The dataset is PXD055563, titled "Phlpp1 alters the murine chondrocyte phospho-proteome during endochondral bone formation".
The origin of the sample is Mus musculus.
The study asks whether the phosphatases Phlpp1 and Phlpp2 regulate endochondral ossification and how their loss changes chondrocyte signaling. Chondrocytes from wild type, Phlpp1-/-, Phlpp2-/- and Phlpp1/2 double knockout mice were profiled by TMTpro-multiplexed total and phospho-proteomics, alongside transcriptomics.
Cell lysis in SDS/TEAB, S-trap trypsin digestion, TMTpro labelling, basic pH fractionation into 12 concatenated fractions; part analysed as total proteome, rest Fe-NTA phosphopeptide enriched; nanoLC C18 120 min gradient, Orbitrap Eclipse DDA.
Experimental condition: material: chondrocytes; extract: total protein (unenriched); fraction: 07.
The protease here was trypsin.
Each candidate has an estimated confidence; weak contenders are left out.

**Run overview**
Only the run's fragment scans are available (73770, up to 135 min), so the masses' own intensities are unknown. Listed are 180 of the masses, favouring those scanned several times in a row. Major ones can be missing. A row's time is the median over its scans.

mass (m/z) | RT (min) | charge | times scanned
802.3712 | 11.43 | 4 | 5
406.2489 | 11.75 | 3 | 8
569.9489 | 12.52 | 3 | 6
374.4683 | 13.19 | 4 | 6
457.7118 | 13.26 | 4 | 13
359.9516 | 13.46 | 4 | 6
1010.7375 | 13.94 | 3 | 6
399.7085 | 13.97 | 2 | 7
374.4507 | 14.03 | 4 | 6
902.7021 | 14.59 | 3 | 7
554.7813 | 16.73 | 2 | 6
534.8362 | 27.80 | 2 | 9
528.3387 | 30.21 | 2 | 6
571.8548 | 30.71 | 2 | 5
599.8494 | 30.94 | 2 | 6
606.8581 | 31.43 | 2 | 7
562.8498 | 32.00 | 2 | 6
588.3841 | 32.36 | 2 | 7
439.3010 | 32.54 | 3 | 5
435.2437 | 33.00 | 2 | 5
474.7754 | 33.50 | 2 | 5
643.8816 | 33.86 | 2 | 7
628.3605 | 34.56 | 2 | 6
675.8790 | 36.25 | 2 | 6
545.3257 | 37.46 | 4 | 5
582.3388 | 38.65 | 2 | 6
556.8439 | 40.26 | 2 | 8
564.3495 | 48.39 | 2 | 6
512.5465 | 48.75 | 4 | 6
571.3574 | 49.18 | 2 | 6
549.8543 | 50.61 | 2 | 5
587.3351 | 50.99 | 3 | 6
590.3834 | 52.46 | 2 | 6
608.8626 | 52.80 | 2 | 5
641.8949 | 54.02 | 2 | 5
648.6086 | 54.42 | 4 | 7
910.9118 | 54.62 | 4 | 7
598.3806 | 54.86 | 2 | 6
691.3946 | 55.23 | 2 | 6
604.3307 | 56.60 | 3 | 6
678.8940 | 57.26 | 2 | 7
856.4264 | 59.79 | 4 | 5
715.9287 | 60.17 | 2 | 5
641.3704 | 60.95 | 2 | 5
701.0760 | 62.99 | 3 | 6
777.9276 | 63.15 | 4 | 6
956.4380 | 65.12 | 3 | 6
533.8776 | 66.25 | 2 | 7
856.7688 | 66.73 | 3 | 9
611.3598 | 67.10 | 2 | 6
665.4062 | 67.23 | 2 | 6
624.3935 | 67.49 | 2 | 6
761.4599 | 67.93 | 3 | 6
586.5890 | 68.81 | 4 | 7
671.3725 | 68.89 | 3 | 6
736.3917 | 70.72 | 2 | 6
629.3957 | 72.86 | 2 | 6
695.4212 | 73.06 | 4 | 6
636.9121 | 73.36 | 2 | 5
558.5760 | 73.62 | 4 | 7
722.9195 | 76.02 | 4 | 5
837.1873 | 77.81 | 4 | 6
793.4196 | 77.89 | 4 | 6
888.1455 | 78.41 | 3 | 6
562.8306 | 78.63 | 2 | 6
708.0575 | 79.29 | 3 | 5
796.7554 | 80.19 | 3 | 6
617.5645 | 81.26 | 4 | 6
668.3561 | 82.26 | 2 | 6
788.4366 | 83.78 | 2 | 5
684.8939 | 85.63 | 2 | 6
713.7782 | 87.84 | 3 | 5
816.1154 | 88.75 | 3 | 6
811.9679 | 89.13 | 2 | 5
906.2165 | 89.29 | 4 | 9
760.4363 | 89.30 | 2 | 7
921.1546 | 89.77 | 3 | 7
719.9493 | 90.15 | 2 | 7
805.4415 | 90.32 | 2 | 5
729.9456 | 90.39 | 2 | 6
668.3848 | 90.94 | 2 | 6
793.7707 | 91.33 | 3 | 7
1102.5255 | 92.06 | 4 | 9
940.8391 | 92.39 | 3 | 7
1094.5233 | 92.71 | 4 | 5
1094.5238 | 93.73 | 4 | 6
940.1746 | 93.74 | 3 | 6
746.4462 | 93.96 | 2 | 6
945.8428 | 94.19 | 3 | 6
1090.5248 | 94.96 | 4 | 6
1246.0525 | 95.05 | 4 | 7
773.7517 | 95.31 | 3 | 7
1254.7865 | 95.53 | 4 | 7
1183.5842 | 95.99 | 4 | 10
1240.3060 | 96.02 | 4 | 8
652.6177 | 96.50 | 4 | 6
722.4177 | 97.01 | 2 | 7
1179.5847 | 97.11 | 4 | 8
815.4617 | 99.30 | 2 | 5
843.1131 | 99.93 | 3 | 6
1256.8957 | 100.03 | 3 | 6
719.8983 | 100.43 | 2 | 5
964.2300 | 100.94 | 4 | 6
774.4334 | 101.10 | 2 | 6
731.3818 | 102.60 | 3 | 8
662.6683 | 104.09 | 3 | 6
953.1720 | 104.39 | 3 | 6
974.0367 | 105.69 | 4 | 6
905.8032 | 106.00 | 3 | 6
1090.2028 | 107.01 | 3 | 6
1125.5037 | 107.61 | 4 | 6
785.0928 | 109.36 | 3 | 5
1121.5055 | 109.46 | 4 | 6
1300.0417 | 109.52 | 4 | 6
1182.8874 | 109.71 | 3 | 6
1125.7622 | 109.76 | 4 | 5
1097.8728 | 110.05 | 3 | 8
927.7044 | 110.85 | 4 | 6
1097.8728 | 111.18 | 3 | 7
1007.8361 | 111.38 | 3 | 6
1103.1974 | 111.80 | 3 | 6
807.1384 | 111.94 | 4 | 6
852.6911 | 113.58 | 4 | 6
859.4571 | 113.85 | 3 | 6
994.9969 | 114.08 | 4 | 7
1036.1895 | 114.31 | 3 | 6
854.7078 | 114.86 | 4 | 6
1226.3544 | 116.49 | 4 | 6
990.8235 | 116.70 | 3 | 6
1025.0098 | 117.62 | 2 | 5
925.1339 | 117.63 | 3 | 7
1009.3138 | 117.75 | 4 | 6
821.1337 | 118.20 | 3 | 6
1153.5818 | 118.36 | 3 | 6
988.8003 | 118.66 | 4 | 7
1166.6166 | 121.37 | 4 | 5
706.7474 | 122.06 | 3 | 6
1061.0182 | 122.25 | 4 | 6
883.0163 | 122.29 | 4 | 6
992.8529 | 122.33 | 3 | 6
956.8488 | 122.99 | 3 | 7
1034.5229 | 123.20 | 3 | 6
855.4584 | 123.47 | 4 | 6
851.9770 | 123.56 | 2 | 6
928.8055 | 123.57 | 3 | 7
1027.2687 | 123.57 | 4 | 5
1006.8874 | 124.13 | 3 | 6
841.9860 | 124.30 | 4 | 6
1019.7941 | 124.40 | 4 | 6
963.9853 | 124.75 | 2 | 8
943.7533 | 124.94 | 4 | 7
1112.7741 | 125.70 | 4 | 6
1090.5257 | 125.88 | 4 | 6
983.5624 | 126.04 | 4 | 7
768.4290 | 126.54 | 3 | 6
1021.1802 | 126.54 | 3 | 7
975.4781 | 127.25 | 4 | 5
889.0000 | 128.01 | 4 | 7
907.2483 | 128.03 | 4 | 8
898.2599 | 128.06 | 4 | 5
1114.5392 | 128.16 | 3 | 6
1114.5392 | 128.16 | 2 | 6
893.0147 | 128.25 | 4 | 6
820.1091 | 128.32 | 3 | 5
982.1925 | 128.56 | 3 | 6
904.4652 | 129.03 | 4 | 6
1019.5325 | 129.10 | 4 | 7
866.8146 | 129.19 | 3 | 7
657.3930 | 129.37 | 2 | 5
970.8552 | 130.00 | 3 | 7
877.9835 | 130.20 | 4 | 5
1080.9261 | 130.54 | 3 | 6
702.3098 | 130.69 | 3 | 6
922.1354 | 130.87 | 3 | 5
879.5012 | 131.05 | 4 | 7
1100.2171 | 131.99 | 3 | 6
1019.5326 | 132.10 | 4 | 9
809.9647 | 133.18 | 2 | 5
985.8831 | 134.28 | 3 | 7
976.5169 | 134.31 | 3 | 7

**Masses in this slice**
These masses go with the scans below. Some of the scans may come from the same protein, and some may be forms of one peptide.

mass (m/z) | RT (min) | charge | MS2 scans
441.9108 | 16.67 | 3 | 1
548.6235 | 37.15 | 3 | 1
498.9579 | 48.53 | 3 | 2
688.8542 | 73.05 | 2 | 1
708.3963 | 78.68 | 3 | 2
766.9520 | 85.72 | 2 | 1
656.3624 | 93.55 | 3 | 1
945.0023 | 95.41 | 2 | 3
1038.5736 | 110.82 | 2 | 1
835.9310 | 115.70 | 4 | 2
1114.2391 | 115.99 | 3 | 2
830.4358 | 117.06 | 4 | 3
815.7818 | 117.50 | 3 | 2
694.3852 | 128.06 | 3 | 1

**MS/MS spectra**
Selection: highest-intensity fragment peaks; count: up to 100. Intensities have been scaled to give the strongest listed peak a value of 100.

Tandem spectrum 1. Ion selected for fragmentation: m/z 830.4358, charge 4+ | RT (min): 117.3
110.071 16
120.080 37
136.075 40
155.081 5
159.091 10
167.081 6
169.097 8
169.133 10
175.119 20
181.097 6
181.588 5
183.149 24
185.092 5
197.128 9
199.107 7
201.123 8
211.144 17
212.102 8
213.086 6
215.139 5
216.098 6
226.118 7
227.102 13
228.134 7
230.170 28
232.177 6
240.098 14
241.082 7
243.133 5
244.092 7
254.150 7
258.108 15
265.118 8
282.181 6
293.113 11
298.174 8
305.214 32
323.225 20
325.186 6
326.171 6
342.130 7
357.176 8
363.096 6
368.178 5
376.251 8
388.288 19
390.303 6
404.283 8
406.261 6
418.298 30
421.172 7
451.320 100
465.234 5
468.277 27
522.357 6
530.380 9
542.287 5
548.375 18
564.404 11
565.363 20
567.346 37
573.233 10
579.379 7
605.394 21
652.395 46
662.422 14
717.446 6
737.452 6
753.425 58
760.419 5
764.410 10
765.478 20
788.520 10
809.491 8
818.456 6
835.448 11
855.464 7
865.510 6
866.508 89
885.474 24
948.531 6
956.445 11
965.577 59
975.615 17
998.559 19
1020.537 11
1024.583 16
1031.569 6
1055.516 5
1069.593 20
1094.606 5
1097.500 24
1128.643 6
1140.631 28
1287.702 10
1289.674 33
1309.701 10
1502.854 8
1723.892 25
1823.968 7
Rank 1: [+304.2071]-YVWLVYEQEQPLSC[+57.0215]DEPILSNK[+304.2071] [99%]
Identified fragments:
136.075: Imm-Y
159.091: Imm-W
298.174: int PLS
305.214: intact tag
342.130: int DEP
363.096: int SC[+57.0215]D
421.172: int YEQ
451.320: y1
468.277: b1
565.363: y2
567.346: b2
573.233: int PLSC[+57.0215]D
652.395: y3
753.425: b3
765.478: y4
866.508: b4
965.577: b5
975.615: y6
1128.643: b6

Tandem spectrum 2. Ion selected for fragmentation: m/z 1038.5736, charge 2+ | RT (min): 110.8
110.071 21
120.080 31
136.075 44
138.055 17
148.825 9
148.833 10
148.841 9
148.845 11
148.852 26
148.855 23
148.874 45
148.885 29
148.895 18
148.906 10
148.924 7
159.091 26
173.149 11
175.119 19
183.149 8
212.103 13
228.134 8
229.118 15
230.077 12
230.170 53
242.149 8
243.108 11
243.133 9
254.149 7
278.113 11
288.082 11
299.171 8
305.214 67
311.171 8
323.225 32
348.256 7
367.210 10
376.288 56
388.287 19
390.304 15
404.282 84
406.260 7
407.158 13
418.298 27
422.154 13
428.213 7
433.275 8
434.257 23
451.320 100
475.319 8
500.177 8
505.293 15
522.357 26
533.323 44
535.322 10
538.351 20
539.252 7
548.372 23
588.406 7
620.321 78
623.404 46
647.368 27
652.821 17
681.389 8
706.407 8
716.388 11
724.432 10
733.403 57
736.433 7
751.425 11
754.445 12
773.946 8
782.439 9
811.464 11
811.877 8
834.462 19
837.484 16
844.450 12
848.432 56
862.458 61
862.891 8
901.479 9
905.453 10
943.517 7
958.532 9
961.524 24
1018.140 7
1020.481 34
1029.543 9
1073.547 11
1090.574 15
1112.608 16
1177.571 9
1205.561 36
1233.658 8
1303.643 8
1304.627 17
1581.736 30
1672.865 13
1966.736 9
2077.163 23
Rank 1: [+304.2071]-VPLNQFDFSWSK[+304.2071] [99%]
Identified fragments:
120.080: Imm-F
159.091: Imm-W
305.214: intact tag
376.288: a1
404.282: b1
451.320: y1
538.351: y2
724.432: y3
811.464: y4
958.532: y5
1672.865: y11

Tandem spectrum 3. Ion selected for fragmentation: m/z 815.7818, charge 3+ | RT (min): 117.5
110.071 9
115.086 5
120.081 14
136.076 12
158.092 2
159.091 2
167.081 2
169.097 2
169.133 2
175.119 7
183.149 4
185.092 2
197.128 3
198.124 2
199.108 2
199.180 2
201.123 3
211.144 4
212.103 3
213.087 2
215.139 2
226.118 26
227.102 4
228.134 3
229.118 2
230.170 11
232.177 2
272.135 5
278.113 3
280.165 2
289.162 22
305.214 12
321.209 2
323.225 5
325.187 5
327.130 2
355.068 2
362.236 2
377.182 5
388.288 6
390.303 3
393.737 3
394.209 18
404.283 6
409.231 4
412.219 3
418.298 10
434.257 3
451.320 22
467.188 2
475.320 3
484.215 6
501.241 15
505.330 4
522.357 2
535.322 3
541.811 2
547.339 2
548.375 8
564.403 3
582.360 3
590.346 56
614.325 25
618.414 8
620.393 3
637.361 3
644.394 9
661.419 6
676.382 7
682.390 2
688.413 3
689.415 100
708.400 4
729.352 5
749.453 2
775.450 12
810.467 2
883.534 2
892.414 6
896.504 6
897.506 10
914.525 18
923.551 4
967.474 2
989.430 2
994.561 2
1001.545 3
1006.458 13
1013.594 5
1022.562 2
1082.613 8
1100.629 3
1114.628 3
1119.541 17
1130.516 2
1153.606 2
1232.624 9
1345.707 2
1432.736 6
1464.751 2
Rank 1: [+304.2071]-GLDVPQVSLIINYDLPN[+0.9840]NR [98%]
Identified fragments:
136.076: Imm-Y
158.092: y1-NH3
169.133: int VP-CO
175.119: y1
183.149: int LP-CO
185.092: int PN[+0.9840]-CO
197.128: int VP
198.124: int PQ-CO
201.123: int SL
211.144: int LP
213.087: int PN[+0.9840]
226.118: int PQ
228.134: int QV
229.118: int LD
272.135: y2-NH3
278.113: int NY
289.162: y2
305.214: intact tag
325.187: int VPQ
327.130: int PN[+0.9840]N
362.236: b1
412.219: int PQVS
475.320: b2
484.215: y4-NH3
501.241: y4
590.346: b3
614.325: y5
661.419: a4
689.415: b4
729.352: y6
892.414: y7
897.506: b6-NH3
914.525: b6
989.430: y8-NH3
1006.458: y8
1013.594: b7
1082.613: b8-H2O
1100.629: b8
1119.541: y9
1232.624: y10
1345.707: y11
1432.736: y12

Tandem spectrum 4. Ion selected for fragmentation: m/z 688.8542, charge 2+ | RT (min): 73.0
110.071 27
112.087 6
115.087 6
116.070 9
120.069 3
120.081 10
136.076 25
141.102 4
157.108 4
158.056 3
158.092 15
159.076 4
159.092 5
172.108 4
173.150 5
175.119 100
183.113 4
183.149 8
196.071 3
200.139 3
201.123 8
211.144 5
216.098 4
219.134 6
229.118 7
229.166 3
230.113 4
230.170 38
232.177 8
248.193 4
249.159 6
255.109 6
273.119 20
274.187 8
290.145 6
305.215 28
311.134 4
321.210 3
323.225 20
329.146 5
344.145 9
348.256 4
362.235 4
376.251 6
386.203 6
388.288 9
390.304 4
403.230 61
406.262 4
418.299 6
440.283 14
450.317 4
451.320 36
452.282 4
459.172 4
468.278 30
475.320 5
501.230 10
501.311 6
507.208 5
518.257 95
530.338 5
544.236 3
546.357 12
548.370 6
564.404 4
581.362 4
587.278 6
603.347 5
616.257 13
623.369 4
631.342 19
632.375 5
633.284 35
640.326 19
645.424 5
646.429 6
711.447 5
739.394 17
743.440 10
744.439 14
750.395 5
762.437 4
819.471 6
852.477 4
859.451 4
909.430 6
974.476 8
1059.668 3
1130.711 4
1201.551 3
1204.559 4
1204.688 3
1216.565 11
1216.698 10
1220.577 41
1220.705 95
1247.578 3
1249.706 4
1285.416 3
Rank 1: [+304.2071]-YYLN[+0.9840]DLDR [99%]
Identified fragments:
112.087: Imm-R-NH3
136.076: Imm-Y
157.108: y1-H2O
158.092: y1-NH3
175.119: y1
201.123: int LN[+0.9840]-CO
229.118: int LN[+0.9840]
273.119: y2-NH3
290.145: y2
305.215: intact tag
344.145: int LN[+0.9840]D
386.203: y3-NH3
403.230: y3
440.283: a1
459.172: int N[+0.9840]DLD
468.278: b1
501.230: y4-NH3
507.208: int YLN[+0.9840]D
518.257: y4
603.347: a2
616.257: y5-NH3
631.342: b2
633.284: y5
859.451: b4
909.430: y7
974.476: b5

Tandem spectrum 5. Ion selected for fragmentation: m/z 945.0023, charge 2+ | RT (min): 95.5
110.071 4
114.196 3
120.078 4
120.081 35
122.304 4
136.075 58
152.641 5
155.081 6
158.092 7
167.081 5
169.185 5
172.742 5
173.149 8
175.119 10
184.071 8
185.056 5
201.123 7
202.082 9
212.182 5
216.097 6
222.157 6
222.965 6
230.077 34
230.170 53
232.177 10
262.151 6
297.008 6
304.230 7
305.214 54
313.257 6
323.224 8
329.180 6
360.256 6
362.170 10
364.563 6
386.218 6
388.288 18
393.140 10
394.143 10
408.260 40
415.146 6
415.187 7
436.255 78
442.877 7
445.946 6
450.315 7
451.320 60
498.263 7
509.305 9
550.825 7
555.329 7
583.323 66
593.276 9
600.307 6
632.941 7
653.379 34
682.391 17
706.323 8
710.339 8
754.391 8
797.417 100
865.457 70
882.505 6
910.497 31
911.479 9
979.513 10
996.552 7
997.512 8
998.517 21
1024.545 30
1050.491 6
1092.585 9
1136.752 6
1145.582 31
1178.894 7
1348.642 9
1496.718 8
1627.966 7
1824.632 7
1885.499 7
Rank 1: [+304.2071]-MFVDLNPDSDK[+304.2071] [99%]
Identified fragments:
120.081: Imm-F
305.214: intact tag
362.170: int FVD
408.260: a1
415.146: int PDSD
436.255: b1
451.320: y1
555.329: a2
583.323: b2
653.379: y3
682.391: b3
797.417: b4
865.457: y5
882.505: a5
910.497: b5
996.552: a6
1024.545: b6
1092.585: y7

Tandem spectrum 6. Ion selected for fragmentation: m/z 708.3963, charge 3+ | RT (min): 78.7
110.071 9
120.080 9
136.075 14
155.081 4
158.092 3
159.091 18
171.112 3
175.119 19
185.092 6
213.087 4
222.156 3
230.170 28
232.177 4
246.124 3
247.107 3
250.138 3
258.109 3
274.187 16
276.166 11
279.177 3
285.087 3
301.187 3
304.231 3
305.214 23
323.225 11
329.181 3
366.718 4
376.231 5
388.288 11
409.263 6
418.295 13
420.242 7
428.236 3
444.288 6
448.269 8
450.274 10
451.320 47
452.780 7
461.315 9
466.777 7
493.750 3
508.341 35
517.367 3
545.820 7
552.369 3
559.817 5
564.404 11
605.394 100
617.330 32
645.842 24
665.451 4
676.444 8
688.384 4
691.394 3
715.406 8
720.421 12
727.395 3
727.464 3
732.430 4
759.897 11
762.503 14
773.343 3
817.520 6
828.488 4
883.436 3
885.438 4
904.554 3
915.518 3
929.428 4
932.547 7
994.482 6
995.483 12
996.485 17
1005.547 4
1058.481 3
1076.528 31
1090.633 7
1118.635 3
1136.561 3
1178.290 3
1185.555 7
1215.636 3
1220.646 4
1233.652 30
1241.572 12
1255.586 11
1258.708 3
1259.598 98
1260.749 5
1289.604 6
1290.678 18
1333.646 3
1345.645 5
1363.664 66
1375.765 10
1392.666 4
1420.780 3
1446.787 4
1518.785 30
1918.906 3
Rank 1: [+304.2071]-RPSSISWDGLDPGK[+304.2071] [99%]
Identified fragments:
159.091: Imm-W
305.214: intact tag
366.718: b4++
451.320: y1
461.315: b1
466.777: b6++
508.341: y2
559.817: b7++
605.394: y3
617.330: b8++
645.842: b9++
715.406: b4-NH3
720.421: y4
732.430: b4
759.897: b11++
828.488: b5-NH3
904.554: a6
915.518: b6-NH3
932.547: b6
1005.547: y7
1090.633: a7
1118.635: b7
1215.636: b8-H2O
1233.652: b8
1290.678: b9
1518.785: b11

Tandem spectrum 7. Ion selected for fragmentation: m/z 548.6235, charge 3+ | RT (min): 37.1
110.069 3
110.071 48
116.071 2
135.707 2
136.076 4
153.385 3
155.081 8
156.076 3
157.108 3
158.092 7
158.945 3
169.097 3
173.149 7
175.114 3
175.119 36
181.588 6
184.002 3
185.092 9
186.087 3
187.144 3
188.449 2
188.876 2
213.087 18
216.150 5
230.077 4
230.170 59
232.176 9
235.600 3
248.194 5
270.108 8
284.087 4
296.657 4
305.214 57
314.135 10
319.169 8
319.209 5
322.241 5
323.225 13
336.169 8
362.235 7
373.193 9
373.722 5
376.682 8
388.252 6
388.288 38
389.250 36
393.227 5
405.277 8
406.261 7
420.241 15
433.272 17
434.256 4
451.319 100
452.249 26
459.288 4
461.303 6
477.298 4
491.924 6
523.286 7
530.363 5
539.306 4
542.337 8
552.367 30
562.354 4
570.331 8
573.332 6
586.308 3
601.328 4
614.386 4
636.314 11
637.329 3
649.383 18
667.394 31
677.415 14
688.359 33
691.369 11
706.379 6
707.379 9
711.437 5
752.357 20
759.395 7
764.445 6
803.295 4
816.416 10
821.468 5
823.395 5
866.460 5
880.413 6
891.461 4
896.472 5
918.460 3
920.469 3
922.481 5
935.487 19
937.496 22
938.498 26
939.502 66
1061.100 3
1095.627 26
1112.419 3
Rank 1: [+304.2071]-M[+15.9949]ANDAGPDTK[+304.2071] [99%]
Identified fragments:
270.108: int GPD
305.214: intact tag
314.135: int PDT
373.722: y4-H2O++
451.319: y1
452.249: b1
459.288: b2-CH4SO
523.286: b2
552.367: y2
573.332: b3-CH4SO
637.329: b3
649.383: y3-H2O
667.394: y3
688.359: b4-CH4SO
752.357: b4
759.395: b5-CH4SO
764.445: y4
816.416: b6-CH4SO
821.468: y5
823.395: b5
880.413: b6

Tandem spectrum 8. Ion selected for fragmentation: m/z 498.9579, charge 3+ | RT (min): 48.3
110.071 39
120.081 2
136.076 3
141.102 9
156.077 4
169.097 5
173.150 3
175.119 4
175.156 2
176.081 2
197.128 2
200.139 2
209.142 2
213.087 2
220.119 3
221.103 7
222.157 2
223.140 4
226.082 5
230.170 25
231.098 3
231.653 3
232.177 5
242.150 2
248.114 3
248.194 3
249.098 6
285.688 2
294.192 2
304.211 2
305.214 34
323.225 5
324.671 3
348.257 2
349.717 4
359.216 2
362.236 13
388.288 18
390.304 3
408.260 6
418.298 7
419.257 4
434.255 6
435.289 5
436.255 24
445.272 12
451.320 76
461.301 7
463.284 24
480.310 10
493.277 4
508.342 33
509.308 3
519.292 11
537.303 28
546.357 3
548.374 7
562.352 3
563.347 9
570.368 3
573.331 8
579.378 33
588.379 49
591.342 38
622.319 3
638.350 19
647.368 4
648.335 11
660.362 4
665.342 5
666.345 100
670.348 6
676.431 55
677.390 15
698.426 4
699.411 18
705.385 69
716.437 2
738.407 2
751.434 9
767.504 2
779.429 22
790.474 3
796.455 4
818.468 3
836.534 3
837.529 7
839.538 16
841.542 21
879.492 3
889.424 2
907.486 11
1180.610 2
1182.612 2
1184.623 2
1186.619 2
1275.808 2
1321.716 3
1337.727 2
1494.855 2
Rank 1: [+304.2071]-MTEIQHK[+304.2071] [99%]
Identified fragments:
110.071: Imm-H
305.214: intact tag
408.260: a1
436.255: b1
451.320: y1
493.277: precursor-NH3+++
509.308: a2
519.292: b2-H2O
537.303: b2
570.368: y2-H2O
588.379: y2
638.350: a3
648.335: b3-H2O
666.345: b3
698.426: y3-H2O
699.411: y3-NH3
716.437: y3
751.434: a4
779.429: b4
879.492: a5
907.486: b5
1494.855: precursor

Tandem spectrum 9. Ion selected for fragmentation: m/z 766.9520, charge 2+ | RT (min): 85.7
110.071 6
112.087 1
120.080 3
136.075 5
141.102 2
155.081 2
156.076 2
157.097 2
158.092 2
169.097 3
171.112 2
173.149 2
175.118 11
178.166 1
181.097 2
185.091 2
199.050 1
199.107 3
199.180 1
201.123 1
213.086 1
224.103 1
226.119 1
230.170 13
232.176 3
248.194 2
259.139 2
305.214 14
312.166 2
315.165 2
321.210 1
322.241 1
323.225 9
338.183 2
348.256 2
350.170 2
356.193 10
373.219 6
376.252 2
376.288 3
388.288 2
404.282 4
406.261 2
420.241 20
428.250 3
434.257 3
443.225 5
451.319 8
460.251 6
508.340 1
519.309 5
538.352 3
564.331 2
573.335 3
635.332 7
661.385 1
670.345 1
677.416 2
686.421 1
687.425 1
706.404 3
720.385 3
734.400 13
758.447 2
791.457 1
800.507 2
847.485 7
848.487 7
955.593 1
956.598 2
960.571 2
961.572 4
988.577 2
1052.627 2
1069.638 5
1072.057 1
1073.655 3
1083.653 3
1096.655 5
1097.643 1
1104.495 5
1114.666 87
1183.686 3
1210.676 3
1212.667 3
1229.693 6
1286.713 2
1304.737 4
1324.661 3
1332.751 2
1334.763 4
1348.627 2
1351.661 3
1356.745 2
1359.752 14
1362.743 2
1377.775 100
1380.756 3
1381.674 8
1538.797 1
Rank 1: [+304.2071]-N[+0.9840]GTGVLILSPTR [99%]
Identified fragments:
112.087: Imm-R-NH3
158.092: y1-NH3
175.118: y1
259.139: y2-NH3
305.214: intact tag
356.193: y3-NH3
373.219: y3
420.241: b1
443.225: y4-NH3
460.251: y4
573.335: y5
635.332: b4
686.421: y6
706.404: a5
734.400: b5
847.485: b6
848.487: b6 M+1
955.593: y9
960.571: b7
1073.655: b8

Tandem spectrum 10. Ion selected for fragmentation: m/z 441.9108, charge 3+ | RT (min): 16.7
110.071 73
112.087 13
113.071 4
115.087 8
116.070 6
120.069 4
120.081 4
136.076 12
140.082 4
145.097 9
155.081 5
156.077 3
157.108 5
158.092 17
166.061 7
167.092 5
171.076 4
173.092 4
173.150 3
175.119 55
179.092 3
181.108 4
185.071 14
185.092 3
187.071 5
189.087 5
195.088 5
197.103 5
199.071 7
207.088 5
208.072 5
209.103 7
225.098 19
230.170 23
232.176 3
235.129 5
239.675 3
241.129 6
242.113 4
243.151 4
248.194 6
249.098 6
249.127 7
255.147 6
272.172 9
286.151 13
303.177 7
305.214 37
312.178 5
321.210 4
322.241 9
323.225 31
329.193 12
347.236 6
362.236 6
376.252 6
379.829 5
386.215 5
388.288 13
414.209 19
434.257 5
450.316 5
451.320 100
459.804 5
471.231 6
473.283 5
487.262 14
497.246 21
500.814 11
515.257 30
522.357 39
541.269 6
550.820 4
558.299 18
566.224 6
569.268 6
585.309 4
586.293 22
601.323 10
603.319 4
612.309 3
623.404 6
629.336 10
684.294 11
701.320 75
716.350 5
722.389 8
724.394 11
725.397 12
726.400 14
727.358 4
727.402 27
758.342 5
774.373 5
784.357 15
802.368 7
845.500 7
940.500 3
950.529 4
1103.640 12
Rank 1: REQTADTAK[+304.2071] [99%]
Identified fragments:
112.087: Imm-R-NH3
249.127: b4-H2O++
286.151: b2
305.214: intact tag
386.215: a3
414.209: b3
451.320: y1
487.262: a4
497.246: b4-H2O
515.257: b4
522.357: y2
558.299: a5
569.268: b5-NH3
586.293: b5
623.404: y3
684.294: b6-NH3
701.320: b6
774.373: a7
784.357: b7-H2O
802.368: b7

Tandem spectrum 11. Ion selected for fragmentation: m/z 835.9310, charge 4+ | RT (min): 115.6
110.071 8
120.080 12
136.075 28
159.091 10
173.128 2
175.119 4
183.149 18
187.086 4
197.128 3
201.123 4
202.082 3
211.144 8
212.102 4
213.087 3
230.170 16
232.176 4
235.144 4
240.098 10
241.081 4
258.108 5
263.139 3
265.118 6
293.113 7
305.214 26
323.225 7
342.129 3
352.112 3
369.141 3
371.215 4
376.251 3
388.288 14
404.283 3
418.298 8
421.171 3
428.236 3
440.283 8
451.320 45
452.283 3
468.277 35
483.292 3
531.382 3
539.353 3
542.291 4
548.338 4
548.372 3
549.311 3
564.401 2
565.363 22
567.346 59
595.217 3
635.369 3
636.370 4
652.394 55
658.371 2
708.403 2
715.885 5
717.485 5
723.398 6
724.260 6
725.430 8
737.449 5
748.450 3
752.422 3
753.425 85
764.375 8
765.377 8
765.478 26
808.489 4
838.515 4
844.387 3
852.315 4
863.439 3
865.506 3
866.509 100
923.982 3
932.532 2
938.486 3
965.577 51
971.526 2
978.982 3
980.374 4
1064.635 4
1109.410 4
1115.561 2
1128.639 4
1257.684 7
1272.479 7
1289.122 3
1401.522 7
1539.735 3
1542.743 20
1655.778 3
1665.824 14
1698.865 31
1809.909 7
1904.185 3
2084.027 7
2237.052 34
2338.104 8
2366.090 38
Against scan 1, the neutral mass is about 21.98 Da heavier. Shared peaks include that scan's b3, b4, b5, b6, y1, y2, y3 and y4.
Rank 1: [+304.2071]-YVWLVYEQEQPLSC[+57.0215]DEPILSNK[+304.2071] + a sodium ion in place of a proton (+21.982 Da) (site open) [90%]
Identified fragments:
136.075: Imm-Y
159.091: Imm-W
173.128: int LS-CO
183.149: int PL-CO
201.123: int LS
202.082: int SN
211.144: int PL
235.144: int VY-CO
240.098: int EQ-H2O
258.108: int EQ
263.139: int VY
265.118: int YE-CO
293.113: int YE
305.214: intact tag
421.171: int YEQ
440.283: a1
451.320: y1
468.277: b1
539.353: a2
548.338: y2-NH3
565.363: y2
567.346: b2
595.217: int PLSC[+57.0215]D[+21.9819]
635.369: y3-NH3
652.394: y3
724.260: int PLSC[+57.0215]D[+21.9819]E
725.430: a3
748.450: y4-NH3
753.425: b3
765.478: y4
838.515: a4
866.509: b4
965.577: b5
1128.639: b6
1257.684: b7
1698.865: y12
1809.909: y13-NH3
2084.027: y15
2237.052: b15
2338.104: a16
2366.090: b16

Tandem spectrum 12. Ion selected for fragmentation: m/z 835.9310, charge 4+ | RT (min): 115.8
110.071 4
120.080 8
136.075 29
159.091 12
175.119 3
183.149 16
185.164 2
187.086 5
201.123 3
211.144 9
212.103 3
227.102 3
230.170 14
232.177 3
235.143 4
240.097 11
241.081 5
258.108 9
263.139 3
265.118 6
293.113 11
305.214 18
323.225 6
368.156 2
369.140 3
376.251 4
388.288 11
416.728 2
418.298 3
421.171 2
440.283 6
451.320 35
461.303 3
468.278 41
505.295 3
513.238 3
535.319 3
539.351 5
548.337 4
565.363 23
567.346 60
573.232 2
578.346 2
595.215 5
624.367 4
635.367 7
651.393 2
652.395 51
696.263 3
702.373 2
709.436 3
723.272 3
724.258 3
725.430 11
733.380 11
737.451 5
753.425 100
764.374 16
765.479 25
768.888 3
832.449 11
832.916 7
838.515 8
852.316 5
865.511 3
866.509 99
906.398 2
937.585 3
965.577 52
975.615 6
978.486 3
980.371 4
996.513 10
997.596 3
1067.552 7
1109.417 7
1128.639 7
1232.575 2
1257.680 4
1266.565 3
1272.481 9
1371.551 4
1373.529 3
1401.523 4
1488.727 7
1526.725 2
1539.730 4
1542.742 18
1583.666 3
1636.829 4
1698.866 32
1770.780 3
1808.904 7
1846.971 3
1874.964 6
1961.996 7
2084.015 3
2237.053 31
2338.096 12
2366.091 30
Same precursor as scan 11 and at about the same time. A modification may sit on another residue here, which would move the fragments between the two sites. Shared peaks include scan 11's b7, b15, b16, y1, y2, y3, y4 and y15.
Rank 1: [+304.2071]-YVWLVYEQEQPLSC[+57.0215]DEPILSNK[+304.2071] with a sodium ion in place of a proton (+21.982 Da); the site is not settled [90%]
Identified fragments:
136.075: Imm-Y
159.091: Imm-W
183.149: int PL-CO
201.123: int LS
211.144: int PL
227.102: int EP
235.143: int VY-CO
240.097: int EQ-H2O
258.108: int EQ
263.139: int VY
265.118: int YE-CO
293.113: int YE
305.214: intact tag
421.171: int YEQ
440.283: a1
451.320: y1
468.278: b1
539.351: a2
548.337: y2-NH3
565.363: y2
567.346: b2
573.232: int PLSC[+57.0215]D
635.367: y3-NH3
652.395: y3
725.430: a3
753.425: b3
765.479: y4
838.515: a4
866.509: b4
937.585: a5
965.577: b5
975.615: y6
978.486: y14++
1128.639: b6
1257.680: b7
1846.971: a12
1874.964: b12
1961.996: b13
2084.015: y15
2237.053: b15
2338.096: a16
2366.091: b16

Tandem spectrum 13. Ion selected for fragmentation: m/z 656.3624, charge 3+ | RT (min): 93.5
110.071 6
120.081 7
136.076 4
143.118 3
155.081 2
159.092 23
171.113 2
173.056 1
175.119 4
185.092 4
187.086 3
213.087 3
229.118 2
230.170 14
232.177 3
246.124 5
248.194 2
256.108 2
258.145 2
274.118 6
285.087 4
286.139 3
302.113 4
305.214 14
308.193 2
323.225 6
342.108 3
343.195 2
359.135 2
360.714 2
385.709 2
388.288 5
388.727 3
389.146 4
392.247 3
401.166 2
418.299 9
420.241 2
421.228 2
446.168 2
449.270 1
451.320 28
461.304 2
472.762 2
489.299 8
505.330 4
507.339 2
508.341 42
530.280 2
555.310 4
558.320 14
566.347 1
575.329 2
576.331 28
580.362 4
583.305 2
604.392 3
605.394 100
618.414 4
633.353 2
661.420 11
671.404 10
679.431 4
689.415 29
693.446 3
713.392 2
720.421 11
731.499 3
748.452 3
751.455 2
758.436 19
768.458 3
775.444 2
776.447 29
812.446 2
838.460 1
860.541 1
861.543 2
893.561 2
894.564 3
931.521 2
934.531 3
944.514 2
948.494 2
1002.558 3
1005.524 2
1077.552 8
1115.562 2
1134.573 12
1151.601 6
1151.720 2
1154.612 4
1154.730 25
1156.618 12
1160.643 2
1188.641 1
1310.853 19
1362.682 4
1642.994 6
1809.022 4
Relative to scan 6, this peptide measures about 156.10 Da lighter. Shared peaks include that scan's y1, y2, y3 and y4. Shifted by that mass: scan 6's b4 to 576.331 (b3 here), b6 to 776.447 (b5 here), b8 to 1077.552 (b7 here), b9 to 1134.573 (b8 here), b11 to 1362.682 (b10 here).
Rank 1: [+304.2071]-PSSISWDGLDPGK[+304.2071] [98%]
Identified fragments:
143.118: int GL-CO
155.081: int PG
159.092: Imm-W
171.113: int GL
173.056: int DG
185.092: int DP-CO
213.087: int DP
229.118: int LD
246.124: int SW-CO
256.108: int SW-H2O
274.118: int SW
286.139: int DGL
302.113: int WD
305.214: intact tag
359.135: int WDG
360.714: y4++
389.146: int SWD
401.166: int DGLD
446.168: int SWDG
451.320: y1
461.304: a2
489.299: b2
508.341: y2
558.320: b3-H2O
576.331: b3
605.394: y3
661.420: a4
671.404: b4-H2O
689.415: b4
720.421: y4
748.452: a5
758.436: b5-H2O
776.447: b5
944.514: b6-H2O
1077.552: b7
1134.573: b8
1362.682: b10

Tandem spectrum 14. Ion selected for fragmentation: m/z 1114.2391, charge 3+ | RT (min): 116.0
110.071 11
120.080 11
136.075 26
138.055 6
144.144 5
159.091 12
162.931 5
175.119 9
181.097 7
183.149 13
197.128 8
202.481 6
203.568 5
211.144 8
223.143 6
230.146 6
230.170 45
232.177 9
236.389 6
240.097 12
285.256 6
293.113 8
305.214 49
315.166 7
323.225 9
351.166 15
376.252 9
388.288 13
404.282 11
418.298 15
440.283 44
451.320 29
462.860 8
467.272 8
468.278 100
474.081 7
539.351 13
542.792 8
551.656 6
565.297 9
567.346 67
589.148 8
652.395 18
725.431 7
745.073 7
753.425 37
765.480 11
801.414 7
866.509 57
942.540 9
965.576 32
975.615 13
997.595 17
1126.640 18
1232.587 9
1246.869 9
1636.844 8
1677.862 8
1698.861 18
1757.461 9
Same neutral mass as scan 11, in a different charge state and at about the same time. A modification may sit on another residue here, which would move the fragments between the two sites. The peaks in common include that scan's b2, b3, b4, b5, y1, y3, y4 and y12.
Rank 1: [+304.2071]-YVWLVYEQEQPLSC[+57.0215]DEPILSNK[+304.2071] and a sodium ion in place of a proton (+21.982 Da), position not fixed by the fragments [90%]
Identified fragments:
136.075: Imm-Y
159.091: Imm-W
183.149: int PL-CO
211.144: int PL
293.113: int YE
305.214: intact tag
315.166: int LSN
440.283: a1
451.320: y1
468.278: b1
539.351: a2
567.346: b2
652.395: y3
725.431: a3
753.425: b3
765.480: y4
801.414: y11++
866.509: b4
965.576: b5
975.615: y6
1126.640: y7
1698.861: y12

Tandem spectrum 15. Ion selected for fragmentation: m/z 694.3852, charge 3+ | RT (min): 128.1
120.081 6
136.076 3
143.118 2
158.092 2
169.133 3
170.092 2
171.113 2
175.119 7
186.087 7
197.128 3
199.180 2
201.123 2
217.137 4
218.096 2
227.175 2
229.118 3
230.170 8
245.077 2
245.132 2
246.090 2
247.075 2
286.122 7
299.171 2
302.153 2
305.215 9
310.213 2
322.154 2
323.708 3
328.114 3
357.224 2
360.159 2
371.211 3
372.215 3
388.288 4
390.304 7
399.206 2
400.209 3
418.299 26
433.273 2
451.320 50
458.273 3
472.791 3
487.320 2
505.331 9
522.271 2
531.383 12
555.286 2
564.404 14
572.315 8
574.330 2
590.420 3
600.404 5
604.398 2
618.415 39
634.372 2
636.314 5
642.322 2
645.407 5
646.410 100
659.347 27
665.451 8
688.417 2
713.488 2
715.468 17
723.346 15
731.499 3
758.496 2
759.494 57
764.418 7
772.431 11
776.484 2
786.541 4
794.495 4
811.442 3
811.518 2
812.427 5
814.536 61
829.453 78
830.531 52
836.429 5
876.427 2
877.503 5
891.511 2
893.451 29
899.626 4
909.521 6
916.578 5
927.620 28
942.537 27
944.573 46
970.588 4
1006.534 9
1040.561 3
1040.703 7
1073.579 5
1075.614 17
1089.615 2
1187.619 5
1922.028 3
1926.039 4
Rank 1: [+304.2071]-ILDIANMLGLSNTVM[+15.9949]R [99%]
Identified fragments:
143.118: int LG-CO
158.092: y1-NH3
171.113: int LG
175.119: y1
186.087: int AN
201.123: int LS
217.137: int ML-CO
218.096: int NM-CO
229.118: int LD
245.132: int ML
246.090: int NM
299.171: int IAN
302.153: int MLG
305.215: intact tag
322.154: y2
357.224: y3-CH4SO
390.304: a1
418.299: b1
458.273: y4-CH4SO
522.271: y4
531.383: b2
555.286: y15+++
572.315: y5-CH4SO
618.415: a3
636.314: y5
646.410: b3
659.347: y6-CH4SO
723.346: y6
731.499: a4
759.494: b4
772.431: y7-CH4SO
829.453: y8-CH4SO
830.531: b5
836.429: y7
876.427: y8-NH3
893.451: y8
916.578: a6
942.537: y9-CH4SO
944.573: b6
1006.534: y9
1073.579: y10-CH4SO
1075.614: b7
1187.619: y11-CH4SO
Another precursor seems to contribute: [+304.2071]-ISLPVILMDETLK[+304.2071] [z=3] - y1 451.320, b2 505.331, y2 564.404, y3 665.451, b4 715.468, y4 794.495, b5 814.536, y5 909.521, b6 927.620, y6 1040.561, b7 1040.703

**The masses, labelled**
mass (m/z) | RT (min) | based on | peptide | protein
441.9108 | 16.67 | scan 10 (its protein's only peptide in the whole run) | REQTADTAK[+304.2071] | Spen (rests on one peptide)
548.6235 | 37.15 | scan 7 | [+304.2071]-M[+15.9949]ANDAGPDTK[+304.2071] | Ddx18
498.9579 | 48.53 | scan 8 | [+304.2071]-MTEIQHK[+304.2071] | Ddx18
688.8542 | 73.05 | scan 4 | [+304.2071]-YYLN[+0.9840]DLDR | Gnaq (or a close relative)
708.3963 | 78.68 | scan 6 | [+304.2071]-RPSSISWDGLDPGK[+304.2071] | Pebp1
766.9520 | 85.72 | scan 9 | [+304.2071]-N[+0.9840]GTGVLILSPTR | Ddx18
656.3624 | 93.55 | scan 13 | [+304.2071]-PSSISWDGLDPGK[+304.2071] | Pebp1
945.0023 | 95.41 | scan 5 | [+304.2071]-MFVDLNPDSDK[+304.2071] | Gnaq (or a close relative)
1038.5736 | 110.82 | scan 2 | [+304.2071]-VPLNQFDFSWSK[+304.2071] | Ddx18
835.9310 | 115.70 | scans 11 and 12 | [+304.2071]-YVWLVYEQEQPLSC[+57.0215]DEPILSNK[+304.2071] + a sodium ion in place of a proton (+21.982 Da) (site open) | Pebp1
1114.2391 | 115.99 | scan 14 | [+304.2071]-YVWLVYEQEQPLSC[+57.0215]DEPILSNK[+304.2071] with a sodium ion in place of a proton (+21.982 Da) (unlocalised) | Pebp1
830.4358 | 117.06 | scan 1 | [+304.2071]-YVWLVYEQEQPLSC[+57.0215]DEPILSNK[+304.2071] | Pebp1
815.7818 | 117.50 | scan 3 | [+304.2071]-GLDVPQVSLIINYDLPN[+0.9840]NR | Eif4a3
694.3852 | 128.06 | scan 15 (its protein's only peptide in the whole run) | [+304.2071]-ILDIANMLGLSNTVM[+15.9949]R | Gosr2 (rests on one peptide)

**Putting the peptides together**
- Scans 1, 6, 11, 12, 13 and 14: 3 peptides of Phosphatidylethanolamine-binding protein 1 (Pebp1, P70296). These scans cover residues 49-62 and 120-141 of its 187 residues.
- Scans 2, 7, 8 and 9: 4 peptides of ATP-dependent RNA helicase DDX18 (Ddx18, Q8K363). These scans cover residues 118-127, 192-198, 240-251 and 536-547 of its 660 residues.
- Scans 4 and 5: 2 peptides of Guanine nucleotide-binding protein G(q) subunit alpha (Gnaq, P21279). These scans cover residues 159-166 and 312-322 of its 359 residues. Each could also come from a close relative.